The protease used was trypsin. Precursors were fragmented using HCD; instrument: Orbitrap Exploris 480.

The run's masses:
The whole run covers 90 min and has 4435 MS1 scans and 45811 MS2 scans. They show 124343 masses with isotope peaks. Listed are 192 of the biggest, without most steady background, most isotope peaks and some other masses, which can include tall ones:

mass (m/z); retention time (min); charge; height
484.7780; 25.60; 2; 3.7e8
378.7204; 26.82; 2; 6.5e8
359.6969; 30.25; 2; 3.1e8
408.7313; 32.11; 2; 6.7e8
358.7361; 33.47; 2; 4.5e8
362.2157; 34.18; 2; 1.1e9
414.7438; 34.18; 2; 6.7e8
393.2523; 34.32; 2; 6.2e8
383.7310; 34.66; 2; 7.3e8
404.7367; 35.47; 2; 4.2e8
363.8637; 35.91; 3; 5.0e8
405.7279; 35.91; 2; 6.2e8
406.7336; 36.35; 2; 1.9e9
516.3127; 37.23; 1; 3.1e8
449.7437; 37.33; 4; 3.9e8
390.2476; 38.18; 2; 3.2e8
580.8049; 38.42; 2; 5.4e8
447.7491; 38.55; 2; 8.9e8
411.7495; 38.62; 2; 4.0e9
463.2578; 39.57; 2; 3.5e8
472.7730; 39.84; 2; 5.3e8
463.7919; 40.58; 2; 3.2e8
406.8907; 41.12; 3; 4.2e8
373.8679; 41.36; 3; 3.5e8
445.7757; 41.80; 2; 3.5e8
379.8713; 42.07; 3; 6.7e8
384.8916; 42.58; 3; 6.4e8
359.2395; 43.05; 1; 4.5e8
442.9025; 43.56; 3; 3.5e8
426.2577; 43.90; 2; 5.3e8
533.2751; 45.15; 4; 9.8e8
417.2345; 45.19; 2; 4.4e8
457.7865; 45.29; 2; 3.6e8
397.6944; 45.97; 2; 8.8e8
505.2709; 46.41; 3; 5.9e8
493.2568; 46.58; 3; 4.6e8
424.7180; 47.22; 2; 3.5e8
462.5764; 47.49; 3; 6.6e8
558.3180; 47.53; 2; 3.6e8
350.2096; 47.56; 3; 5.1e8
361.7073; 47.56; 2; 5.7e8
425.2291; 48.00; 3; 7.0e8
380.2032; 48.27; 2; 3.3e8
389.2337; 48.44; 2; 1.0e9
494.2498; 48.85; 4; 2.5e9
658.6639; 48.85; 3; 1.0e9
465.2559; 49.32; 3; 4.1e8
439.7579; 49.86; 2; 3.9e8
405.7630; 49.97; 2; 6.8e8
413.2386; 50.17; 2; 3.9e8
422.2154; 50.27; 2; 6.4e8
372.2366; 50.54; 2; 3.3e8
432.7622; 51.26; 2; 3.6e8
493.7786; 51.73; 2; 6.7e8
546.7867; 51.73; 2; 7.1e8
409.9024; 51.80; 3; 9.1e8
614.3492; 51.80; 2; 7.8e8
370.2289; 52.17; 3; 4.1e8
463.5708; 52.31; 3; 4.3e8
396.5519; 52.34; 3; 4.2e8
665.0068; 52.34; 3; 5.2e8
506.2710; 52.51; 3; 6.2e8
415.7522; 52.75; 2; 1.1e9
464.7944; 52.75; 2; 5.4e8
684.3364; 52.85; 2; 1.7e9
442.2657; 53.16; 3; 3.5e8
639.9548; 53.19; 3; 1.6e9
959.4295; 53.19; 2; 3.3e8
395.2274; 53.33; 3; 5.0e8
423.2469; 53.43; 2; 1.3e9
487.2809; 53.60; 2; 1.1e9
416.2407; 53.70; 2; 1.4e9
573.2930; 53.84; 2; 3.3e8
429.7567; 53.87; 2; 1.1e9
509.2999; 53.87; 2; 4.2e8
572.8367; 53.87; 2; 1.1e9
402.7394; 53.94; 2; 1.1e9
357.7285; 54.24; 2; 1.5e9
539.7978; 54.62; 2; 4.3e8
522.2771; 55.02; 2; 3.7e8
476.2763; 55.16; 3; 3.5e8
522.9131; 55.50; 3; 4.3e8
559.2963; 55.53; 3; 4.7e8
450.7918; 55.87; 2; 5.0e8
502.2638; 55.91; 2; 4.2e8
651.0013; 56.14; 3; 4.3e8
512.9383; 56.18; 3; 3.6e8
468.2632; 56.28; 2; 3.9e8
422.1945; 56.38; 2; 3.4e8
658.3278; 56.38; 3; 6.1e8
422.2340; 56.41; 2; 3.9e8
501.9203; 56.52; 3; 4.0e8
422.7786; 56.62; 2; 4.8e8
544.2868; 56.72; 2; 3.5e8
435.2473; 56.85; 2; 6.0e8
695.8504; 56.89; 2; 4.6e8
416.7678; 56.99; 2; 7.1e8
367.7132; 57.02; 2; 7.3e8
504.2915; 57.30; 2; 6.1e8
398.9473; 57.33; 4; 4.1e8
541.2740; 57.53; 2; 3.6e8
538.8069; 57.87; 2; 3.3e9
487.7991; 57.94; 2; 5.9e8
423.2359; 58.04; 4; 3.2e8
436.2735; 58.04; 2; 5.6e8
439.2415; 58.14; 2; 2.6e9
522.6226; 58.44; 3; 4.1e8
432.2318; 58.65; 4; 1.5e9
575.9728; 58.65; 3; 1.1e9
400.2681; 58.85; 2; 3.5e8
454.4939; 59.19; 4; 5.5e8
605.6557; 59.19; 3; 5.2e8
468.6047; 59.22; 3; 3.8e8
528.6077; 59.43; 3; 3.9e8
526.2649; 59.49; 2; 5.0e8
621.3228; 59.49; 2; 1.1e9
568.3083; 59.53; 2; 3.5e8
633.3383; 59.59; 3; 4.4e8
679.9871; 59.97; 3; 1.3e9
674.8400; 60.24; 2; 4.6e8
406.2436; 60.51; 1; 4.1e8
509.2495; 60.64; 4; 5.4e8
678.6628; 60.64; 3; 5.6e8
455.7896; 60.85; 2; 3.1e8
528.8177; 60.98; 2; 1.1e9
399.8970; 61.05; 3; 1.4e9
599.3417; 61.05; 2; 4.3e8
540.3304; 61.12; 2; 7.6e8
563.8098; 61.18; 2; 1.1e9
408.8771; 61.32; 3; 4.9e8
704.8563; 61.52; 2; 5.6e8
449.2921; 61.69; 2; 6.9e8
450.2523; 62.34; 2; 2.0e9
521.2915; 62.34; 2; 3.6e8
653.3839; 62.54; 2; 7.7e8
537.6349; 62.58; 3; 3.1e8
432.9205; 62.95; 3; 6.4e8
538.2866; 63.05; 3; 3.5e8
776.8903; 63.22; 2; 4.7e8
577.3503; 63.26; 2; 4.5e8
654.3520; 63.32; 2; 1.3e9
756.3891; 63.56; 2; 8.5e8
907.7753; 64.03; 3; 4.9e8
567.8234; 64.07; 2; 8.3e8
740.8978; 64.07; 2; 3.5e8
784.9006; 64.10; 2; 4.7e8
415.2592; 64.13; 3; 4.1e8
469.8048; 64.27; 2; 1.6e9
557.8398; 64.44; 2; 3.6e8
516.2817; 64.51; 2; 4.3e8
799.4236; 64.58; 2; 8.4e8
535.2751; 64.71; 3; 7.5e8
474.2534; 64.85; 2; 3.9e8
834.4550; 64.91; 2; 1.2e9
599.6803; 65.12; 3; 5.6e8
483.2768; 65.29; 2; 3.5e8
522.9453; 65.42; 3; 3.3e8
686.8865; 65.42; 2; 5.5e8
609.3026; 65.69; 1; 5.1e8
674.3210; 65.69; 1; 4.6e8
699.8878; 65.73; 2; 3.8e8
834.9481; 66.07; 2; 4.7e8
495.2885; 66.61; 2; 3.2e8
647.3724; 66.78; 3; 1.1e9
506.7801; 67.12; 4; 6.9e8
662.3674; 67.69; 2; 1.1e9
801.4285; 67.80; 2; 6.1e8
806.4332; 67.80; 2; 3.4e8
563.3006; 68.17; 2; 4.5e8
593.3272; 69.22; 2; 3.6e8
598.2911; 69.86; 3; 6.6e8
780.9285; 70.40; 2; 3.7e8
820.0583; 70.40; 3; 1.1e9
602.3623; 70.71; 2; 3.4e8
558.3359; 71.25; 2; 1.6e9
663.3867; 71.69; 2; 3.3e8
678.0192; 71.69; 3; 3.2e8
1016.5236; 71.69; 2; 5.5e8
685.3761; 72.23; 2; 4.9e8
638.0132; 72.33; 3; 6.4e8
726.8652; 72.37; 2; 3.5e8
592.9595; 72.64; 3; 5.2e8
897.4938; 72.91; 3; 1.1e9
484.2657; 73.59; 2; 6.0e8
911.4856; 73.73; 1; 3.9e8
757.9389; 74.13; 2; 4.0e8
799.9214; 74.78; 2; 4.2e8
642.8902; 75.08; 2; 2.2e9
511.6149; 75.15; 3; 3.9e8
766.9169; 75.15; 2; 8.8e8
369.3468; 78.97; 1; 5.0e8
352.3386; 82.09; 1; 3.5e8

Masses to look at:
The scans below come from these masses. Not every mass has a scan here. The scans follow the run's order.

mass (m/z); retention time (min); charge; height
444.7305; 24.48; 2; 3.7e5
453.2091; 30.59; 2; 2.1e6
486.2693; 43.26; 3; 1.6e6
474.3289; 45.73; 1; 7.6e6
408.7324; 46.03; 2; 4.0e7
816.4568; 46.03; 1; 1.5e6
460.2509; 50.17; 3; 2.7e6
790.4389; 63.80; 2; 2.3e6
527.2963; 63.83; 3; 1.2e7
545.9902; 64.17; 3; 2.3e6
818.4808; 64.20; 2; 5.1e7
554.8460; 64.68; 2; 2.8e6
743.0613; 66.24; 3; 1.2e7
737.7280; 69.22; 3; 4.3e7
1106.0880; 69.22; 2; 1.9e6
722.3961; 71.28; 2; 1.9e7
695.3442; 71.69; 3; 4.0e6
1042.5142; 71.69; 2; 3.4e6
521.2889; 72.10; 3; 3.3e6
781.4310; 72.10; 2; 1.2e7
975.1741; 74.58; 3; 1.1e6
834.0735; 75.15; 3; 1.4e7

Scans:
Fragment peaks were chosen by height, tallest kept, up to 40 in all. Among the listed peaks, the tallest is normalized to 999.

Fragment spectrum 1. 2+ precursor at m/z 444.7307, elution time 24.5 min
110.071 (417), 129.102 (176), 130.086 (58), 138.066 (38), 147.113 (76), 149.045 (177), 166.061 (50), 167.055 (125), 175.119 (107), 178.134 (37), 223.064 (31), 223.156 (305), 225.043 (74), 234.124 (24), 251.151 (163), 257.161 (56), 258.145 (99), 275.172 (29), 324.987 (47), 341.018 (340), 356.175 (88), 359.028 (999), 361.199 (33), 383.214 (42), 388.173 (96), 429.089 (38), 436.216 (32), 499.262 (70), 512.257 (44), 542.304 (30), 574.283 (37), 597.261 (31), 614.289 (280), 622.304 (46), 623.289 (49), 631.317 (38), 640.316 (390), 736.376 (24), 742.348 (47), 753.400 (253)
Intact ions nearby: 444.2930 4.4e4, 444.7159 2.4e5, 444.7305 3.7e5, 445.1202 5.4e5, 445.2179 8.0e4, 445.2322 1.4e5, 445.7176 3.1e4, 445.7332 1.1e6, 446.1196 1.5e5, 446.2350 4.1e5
Interpretation: no reliable match

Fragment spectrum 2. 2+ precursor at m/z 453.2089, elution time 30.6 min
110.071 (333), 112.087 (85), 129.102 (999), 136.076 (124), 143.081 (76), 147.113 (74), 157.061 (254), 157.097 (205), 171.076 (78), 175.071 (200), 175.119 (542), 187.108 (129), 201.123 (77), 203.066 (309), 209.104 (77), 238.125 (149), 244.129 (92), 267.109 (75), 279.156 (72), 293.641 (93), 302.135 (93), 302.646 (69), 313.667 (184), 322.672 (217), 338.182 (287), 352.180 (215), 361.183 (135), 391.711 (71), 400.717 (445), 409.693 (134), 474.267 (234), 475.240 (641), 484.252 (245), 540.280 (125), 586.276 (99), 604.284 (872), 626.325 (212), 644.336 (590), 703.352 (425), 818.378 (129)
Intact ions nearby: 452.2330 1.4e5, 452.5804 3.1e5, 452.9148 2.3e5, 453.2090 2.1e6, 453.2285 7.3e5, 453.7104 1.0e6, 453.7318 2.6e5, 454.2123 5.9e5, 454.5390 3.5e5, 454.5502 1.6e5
Interpretation: SDVEHYR - 0.99
Fragment ions:
175.119 → y1
338.182 → y2
475.240 → y3
604.284 → y4
302.646 → y4^2
703.352 → y5
352.180 → y5^2
818.378 → y6
409.693 → y6^2
203.066 → b2
302.135 → b3
586.276 → y4-H2O
293.641 → y4-H2O^2
175.071 → a2
267.109 → EH internal
110.071 → Imm-H
112.087 → Imm-R-NH3
136.076 → Imm-Y

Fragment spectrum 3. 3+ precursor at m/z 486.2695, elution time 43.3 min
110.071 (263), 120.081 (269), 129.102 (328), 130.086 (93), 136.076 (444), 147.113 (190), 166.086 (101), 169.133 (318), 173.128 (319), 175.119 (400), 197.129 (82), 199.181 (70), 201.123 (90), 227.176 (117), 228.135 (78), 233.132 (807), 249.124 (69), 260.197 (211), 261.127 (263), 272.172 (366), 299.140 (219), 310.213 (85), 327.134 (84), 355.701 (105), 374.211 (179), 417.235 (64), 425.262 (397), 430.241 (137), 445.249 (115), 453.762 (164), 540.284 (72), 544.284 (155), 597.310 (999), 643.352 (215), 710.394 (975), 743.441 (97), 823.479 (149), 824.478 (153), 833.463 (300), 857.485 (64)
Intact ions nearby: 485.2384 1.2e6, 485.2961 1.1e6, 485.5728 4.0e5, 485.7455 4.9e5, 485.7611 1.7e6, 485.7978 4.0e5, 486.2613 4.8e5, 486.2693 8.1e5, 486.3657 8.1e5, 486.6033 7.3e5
Interpretation: TVFEGVGQVHAGKK - 0.50; something else - 0.50
Fragment ions:
147.113 → y1
824.478 → y8
201.123 → b2
129.102 → y1-H2O
130.086 → y1-NH3
453.762 → y9-NH3^2
173.128 → a2
110.071 → Imm-H
120.081 → Imm-F

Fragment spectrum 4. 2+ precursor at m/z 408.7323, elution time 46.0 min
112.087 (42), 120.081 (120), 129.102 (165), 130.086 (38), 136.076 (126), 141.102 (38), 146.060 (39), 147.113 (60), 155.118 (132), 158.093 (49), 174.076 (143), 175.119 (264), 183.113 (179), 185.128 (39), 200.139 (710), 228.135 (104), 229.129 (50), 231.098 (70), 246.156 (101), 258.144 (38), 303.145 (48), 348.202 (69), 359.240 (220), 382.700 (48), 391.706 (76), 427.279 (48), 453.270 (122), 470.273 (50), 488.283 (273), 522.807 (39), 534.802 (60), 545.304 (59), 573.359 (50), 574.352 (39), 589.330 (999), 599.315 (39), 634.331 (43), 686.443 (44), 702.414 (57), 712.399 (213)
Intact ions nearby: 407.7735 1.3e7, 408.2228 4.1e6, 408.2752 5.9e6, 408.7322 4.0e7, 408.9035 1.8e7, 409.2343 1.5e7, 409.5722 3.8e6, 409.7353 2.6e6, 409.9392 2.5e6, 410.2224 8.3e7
Interpretation: NLTELAR - 0.98
Fragment ions:
175.119 → y1
246.156 → y2
359.240 → y3
488.283 → y4
589.330 → y5
702.414 → y6
228.135 → b2
158.093 → y1-NH3
229.129 → y2-NH3
470.273 → y4-H2O
200.139 → a2
185.128 → LA internal
231.098 → TE internal
112.087 → Imm-R-NH3

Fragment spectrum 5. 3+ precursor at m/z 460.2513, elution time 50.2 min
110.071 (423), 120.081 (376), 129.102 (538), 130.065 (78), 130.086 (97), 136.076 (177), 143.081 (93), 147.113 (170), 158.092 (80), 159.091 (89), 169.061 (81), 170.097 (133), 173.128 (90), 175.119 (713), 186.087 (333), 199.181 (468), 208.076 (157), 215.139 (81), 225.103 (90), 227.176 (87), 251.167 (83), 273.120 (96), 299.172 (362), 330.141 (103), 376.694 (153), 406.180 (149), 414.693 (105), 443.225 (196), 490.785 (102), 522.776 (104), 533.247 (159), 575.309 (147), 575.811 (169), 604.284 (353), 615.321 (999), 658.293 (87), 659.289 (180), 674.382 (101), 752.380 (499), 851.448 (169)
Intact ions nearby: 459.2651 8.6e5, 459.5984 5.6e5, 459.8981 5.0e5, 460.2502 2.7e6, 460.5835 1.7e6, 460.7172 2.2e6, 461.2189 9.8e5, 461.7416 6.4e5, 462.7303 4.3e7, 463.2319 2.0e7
Interpretation: NTFAASLNGDLKK - 0.60; something else - 0.40
Fragment ions:
147.113 → y1
674.382 → y6
129.102 → y1-H2O
130.086 → y1-NH3
120.081 → Imm-F

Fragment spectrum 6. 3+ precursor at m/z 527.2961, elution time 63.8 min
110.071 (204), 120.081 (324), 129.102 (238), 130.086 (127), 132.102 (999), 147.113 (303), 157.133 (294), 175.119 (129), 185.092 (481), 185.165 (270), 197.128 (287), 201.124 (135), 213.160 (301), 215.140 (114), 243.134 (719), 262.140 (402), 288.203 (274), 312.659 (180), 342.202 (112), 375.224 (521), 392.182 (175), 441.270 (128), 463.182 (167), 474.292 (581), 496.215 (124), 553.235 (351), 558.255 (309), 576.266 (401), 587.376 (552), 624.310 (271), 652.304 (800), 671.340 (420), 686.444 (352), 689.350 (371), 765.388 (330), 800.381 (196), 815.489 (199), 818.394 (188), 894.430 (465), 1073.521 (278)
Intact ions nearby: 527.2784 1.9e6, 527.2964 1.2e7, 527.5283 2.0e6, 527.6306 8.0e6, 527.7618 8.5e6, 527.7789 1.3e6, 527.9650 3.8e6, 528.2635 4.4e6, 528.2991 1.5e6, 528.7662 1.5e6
Interpretation: AASHEGVLEVLVLDK - 0.99
Fragment ions:
147.113 → y1
262.140 → y2
375.224 → y3
474.292 → y4
587.376 → y5
686.444 → y6
815.489 → y7
496.215 → b5
553.235 → b6
652.304 → b7
765.388 → b8
894.430 → b9
129.102 → y1-H2O
130.086 → y1-NH3
624.310 → a7
185.165 → VL-CO internal
213.160 → VL internal
215.140 → LE-CO internal
243.134 → LE internal
342.202 → VLE internal
441.270 → VLEV internal
110.071 → Imm-H

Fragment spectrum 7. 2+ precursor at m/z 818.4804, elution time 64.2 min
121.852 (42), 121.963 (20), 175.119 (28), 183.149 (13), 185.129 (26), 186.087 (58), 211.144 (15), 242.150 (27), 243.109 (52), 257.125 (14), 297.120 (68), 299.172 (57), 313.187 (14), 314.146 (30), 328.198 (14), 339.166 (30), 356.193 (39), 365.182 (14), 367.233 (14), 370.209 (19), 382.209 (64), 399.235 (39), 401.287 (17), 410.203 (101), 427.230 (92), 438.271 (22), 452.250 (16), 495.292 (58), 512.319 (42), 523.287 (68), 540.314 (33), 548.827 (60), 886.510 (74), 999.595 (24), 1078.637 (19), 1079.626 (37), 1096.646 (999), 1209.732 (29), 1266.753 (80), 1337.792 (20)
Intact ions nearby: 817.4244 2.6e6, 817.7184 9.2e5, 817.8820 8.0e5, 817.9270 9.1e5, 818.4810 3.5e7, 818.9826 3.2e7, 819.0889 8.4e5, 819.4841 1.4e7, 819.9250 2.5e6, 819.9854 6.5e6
Interpretation: LANAGIPLGNQSVLLR - 0.99
Fragment ions:
175.119 → y1
401.287 → y3
886.510 → y8
999.595 → y9
1096.646 → y10
548.827 → y10^2
1209.732 → y11
1266.753 → y12
1337.792 → y13
185.129 → b2
299.172 → b3
370.209 → b4
427.230 → b5
540.314 → b6
1078.637 → y10-H2O
1079.626 → y10-NH3
410.203 → b5-NH3
523.287 → b6-NH3
399.235 → a5
512.319 → a6
183.149 → IP-CO internal
186.087 → AN internal
211.144 → IP internal
242.150 → AGI internal
243.109 → NQ internal
257.125 → ANA internal
314.146 → ANAG internal
356.193 → NAGI internal
382.209 → PLGN internal

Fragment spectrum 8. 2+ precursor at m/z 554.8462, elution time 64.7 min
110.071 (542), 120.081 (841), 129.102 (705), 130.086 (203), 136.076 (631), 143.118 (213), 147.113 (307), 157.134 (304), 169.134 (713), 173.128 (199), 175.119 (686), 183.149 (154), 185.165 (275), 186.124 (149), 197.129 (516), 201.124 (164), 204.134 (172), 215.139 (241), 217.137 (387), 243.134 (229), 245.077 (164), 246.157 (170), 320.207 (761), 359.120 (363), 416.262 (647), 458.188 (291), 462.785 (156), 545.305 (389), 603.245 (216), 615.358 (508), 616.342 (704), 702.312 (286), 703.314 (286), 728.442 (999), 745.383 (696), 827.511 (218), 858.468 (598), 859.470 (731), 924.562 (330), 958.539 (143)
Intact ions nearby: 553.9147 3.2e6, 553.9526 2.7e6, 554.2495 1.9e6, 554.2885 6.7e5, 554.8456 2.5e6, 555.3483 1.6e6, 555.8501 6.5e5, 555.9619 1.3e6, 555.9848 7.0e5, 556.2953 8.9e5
Interpretation: AIPVLGVNLGR - 0.99
Fragment ions:
175.119 → y1
615.358 → y6
728.442 → y7
827.511 → y8
924.562 → y9
462.785 → y9^2
157.134 → a2

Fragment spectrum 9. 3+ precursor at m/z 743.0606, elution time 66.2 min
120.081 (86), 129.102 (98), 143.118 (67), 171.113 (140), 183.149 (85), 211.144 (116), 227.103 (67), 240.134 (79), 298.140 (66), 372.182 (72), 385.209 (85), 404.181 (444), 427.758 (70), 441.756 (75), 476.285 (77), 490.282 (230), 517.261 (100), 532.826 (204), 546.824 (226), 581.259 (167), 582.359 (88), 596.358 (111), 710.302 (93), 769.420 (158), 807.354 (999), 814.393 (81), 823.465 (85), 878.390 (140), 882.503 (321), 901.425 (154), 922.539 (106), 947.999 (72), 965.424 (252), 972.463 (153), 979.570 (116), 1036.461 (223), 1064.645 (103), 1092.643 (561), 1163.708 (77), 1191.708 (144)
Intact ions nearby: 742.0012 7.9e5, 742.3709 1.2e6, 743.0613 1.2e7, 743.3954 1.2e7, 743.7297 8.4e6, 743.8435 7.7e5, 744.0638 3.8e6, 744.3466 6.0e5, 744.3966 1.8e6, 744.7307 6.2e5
Interpretation: LGVDLDRLPLVASAPEAM[Oxidation]SEK - 0.99
Fragment ions:
581.259 → y5
710.302 → y6
807.354 → y7
404.181 → y7^2
878.390 → y8
965.424 → y9
1036.461 → y10
171.113 → b2
385.209 → b4
769.420 → b7
882.503 → b8
441.756 → b8^2
490.282 → b9^2
1092.643 → b10
546.824 → b10^2
1191.708 → b11
596.358 → b11^2
129.102 → y1-H2O
517.261 → y5-CH4SO
372.182 → y7-CH4SO^2
814.393 → y8-CH4SO
901.425 → y9-CH4SO
972.463 → y10-CH4SO
143.118 → a2
1064.645 → a10
1163.708 → a11
183.149 → LP-CO internal
211.144 → LP internal
227.103 → PE internal
298.140 → APE internal

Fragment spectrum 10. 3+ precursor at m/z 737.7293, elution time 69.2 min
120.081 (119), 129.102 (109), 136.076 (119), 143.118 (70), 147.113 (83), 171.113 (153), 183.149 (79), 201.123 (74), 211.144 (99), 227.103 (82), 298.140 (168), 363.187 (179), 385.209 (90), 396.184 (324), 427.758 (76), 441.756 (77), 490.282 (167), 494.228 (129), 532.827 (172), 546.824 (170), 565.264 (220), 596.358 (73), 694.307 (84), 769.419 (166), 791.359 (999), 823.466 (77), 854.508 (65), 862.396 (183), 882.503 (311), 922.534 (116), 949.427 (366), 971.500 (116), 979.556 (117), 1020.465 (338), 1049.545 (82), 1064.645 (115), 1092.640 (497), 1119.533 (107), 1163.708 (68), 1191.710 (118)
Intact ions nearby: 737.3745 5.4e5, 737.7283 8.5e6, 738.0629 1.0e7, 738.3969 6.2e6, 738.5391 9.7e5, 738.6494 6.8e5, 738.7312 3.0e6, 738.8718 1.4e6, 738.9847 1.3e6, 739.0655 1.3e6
Against scan 9, this peptide measures about 15.99 Da lighter. Recurring here: that scan's b7, b8, b8^2, b9^2, b10, b10^2, b11 and b11^2. Moved by the same mass, divided by the ion's charge: scan 9's y5 to 565.264, y6 to 694.307, y7 to 791.359, y7^2 to 396.184, y8 to 862.396.
Interpretation: LGVDLDRLPLVASAPEAMSEK - 0.99
Fragment ions:
147.113 → y1
363.187 → y3
494.228 → y4
565.264 → y5
694.307 → y6
791.359 → y7
396.184 → y7^2
862.396 → y8
949.427 → y9
1020.465 → y10
1119.533 → y11
971.500 → y18^2
1049.545 → y20^2
171.113 → b2
385.209 → b4
769.419 → b7
882.503 → b8
441.756 → b8^2
979.556 → b9
490.282 → b9^2
1092.640 → b10
546.824 → b10^2
1191.710 → b11
596.358 → b11^2
129.102 → y1-H2O
143.118 → a2
854.508 → a8
1064.645 → a10
1163.708 → a11
183.149 → LP-CO internal
211.144 → LP internal
227.103 → PE internal
298.140 → APE internal

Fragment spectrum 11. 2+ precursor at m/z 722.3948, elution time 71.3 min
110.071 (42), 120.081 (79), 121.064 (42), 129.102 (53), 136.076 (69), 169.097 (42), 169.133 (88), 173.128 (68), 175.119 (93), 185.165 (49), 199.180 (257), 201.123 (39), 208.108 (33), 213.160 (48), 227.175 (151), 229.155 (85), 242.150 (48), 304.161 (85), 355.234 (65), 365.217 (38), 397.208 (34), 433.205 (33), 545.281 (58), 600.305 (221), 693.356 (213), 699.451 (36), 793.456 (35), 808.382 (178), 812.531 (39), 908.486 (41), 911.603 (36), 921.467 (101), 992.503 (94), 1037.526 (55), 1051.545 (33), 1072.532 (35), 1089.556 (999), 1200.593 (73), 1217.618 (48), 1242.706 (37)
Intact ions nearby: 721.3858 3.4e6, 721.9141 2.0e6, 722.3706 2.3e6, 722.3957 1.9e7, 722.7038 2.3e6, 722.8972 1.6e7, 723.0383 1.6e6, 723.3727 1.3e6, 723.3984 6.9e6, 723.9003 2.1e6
Interpretation: LLQPALDFLEER - 0.99
Fragment ions:
175.119 → y1
304.161 → y2
433.205 → y3
693.356 → y5
808.382 → y6
921.467 → y7
992.503 → y8
1089.556 → y9
545.281 → y9^2
1217.618 → y10
227.175 → b2
355.234 → b3
1072.532 → y9-NH3
1200.593 → y10-NH3
600.305 → y10-H2O^2
199.180 → a2
169.097 → PA internal
242.150 → LQ internal
397.208 → PALD internal
120.081 → Imm-F

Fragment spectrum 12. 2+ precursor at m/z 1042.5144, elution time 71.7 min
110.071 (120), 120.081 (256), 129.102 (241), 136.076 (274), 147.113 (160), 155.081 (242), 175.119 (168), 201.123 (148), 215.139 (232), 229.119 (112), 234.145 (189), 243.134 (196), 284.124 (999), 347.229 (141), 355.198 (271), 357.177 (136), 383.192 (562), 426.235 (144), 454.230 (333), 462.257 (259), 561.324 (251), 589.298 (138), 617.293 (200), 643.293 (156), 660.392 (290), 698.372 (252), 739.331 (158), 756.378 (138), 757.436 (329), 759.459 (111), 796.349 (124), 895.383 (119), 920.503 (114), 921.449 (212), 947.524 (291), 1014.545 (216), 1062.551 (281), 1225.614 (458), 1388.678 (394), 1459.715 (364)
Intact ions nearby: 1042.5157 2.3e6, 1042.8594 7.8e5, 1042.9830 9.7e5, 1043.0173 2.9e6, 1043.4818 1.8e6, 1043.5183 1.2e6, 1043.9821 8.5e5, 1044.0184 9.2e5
Interpretation: LEPGEVAYYDGMVVVDLSK - 0.99
Fragment ions:
147.113 → y1
234.145 → y2
347.229 → y3
462.257 → y4
561.324 → y5
660.392 → y6
759.459 → y7
947.524 → y9
1062.551 → y10
1225.614 → y11
1388.678 → y12
1459.715 → y13
921.449 → y17^2
243.134 → b2
129.102 → y1-H2O
215.139 → a2
155.081 → PG internal
201.123 → LS internal
229.119 → EV internal
284.124 → EPG internal
357.177 → GEVA internal
383.192 → PGEV internal
454.230 → PGEVA internal
617.293 → PGEVAY internal
136.076 → Imm-Y

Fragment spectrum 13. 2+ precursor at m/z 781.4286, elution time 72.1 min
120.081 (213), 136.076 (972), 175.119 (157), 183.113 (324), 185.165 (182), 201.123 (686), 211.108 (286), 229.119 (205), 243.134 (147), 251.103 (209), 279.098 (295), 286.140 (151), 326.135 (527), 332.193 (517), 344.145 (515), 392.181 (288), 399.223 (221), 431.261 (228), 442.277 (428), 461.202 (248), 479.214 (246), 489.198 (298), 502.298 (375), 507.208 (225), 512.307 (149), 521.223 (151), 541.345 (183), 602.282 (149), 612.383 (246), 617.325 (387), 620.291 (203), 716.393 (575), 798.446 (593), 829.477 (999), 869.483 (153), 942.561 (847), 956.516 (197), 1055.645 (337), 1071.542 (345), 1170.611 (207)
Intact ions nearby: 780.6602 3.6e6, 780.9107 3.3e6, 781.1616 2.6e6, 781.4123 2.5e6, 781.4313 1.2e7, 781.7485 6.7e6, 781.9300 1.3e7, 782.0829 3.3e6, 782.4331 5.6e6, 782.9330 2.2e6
Interpretation: EVDYLIIVDAVNAK - 0.99
Fragment ions:
332.193 → y3
431.261 → y4
502.298 → y5
617.325 → y6
716.393 → y7
829.477 → y8
942.561 → y9
1055.645 → y10
229.119 → b2
344.145 → b3
507.208 → b4
620.291 → b5
211.108 → b2-H2O
326.135 → b3-H2O
489.198 → b4-H2O
602.282 → b5-H2O
201.123 → a2
479.214 → a4
251.103 → DY-CO internal
279.098 → DY internal
286.140 → VDA internal
392.181 → DYL internal
399.223 → IVDA internal
136.076 → Imm-Y
Probable second peptide in the scan: VTDEFVAPTVIVDSAGEAVGPLR (3+, m/z 781.41): y1 175.119, y4 442.277, y5 541.345, y6 612.383, y8 798.446, y9 869.483, y10 956.516, y11 1071.542, y12 1170.611

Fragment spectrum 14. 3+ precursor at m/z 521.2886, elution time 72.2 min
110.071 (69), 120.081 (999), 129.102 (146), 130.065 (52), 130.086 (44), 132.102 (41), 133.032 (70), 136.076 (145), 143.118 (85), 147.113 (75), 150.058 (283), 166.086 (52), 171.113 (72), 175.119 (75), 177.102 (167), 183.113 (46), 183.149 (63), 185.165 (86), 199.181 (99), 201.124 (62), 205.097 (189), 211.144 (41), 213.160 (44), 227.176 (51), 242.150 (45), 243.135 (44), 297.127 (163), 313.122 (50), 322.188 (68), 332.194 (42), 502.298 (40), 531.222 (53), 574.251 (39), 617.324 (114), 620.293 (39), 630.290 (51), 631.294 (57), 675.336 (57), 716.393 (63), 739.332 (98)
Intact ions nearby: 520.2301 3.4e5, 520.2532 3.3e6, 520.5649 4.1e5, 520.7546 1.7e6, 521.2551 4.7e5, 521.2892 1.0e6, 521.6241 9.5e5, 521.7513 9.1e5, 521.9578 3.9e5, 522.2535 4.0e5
The same neutral mass as scan 13, at another charge and at about the same time. Recurring here: that scan's b5, y3, y5, y6 and y7.
Interpretation: EVDYLIIVDAVNAK - 0.90
Fragment ions:
147.113 → y1
332.194 → y3
502.298 → y5
617.324 → y6
716.393 → y7
620.293 → b5
129.102 → y1-H2O
130.086 → y1-NH3
201.124 → a2
136.076 → Imm-Y

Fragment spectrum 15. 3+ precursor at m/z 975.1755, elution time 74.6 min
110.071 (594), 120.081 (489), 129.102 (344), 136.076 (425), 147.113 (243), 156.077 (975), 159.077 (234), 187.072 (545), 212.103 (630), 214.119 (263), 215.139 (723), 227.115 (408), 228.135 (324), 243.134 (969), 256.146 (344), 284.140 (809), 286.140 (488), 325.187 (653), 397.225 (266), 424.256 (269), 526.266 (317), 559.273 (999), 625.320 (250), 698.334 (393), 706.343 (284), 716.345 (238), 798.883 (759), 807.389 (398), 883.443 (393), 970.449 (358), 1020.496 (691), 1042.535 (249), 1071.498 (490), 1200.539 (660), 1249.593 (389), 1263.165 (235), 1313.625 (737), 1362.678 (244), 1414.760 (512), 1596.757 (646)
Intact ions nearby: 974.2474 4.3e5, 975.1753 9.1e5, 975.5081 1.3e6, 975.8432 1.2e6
Interpretation: DAVNPNLVQTLENTPALIHGGPFANIAH - 0.90
Fragment ions:
156.077 → y1
227.115 → y2
883.443 → y9
1020.496 → y10
1414.760 → y14
187.072 → b2
286.140 → b3
1042.535 → y20-NH3^2
159.077 → a2
212.103 → GGP internal
325.187 → PNL internal
424.256 → PNLV internal
110.071 → Imm-H
120.081 → Imm-F

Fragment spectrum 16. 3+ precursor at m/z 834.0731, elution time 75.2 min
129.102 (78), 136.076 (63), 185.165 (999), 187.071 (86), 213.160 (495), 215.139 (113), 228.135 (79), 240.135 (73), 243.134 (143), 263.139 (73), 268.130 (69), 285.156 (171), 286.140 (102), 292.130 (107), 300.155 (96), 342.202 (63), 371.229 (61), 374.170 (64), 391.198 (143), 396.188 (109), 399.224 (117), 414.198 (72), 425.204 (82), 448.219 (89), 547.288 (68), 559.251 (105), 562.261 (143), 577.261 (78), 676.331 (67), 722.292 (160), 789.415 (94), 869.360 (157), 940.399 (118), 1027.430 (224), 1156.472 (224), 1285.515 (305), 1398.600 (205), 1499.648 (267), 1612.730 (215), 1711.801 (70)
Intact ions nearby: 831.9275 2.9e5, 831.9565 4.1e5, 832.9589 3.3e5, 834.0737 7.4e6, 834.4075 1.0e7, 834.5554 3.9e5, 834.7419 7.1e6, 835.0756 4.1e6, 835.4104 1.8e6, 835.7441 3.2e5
Interpretation: VLEGVQYVLTLEESAFC[Carbamidomethyl]HYDK - 0.99
Fragment ions:
425.204 → y3
562.261 → y4
722.292 → y5
869.360 → y6
940.399 → y7
1027.430 → y8
1156.472 → y9
1285.515 → y10
1398.600 → y11
1499.648 → y12
1612.730 → y13
1711.801 → y14
213.160 → b2
342.202 → b3
399.224 → b4
789.415 → b7
129.102 → y1-H2O
185.165 → a2
371.229 → a4
187.071 → EG internal
215.139 → LT internal
228.135 → VQ internal
243.134 → LE internal
263.139 → YV internal
268.130 → EGV-H2O internal
285.156 → GVQ internal
286.140 → EGV internal
292.130 → QY internal
300.155 → LEG internal
391.198 → VQY internal
414.198 → EGVQ internal
448.219 → GVQY internal
136.076 → Imm-Y

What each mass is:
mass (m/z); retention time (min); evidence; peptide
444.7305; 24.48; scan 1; unlabelled
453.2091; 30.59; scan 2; SDVEHYR
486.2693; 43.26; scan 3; TVFEGVGQVHAGKK (uncertain)
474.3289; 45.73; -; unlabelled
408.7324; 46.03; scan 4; NLTELAR
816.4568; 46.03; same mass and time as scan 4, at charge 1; NLTELAR
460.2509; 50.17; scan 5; NTFAASLNGDLKK (uncertain)
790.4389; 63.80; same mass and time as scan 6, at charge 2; AASHEGVLEVLVLDK
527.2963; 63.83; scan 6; AASHEGVLEVLVLDK
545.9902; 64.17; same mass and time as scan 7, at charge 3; LANAGIPLGNQSVLLR
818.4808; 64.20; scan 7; LANAGIPLGNQSVLLR
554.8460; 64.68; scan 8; AIPVLGVNLGR
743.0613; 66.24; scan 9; LGVDLDRLPLVASAPEAM[Oxidation]SEK
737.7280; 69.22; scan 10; LGVDLDRLPLVASAPEAMSEK
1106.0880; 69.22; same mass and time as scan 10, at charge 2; LGVDLDRLPLVASAPEAMSEK
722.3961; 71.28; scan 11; LLQPALDFLEER
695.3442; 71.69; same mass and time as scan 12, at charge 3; LEPGEVAYYDGMVVVDLSK
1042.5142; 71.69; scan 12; LEPGEVAYYDGMVVVDLSK
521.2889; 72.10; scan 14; EVDYLIIVDAVNAK
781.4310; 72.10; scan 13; EVDYLIIVDAVNAK
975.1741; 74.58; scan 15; DAVNPNLVQTLENTPALIHGGPFANIAH
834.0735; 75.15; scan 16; VLEGVQYVLTLEESAFC[Carbamidomethyl]HYDK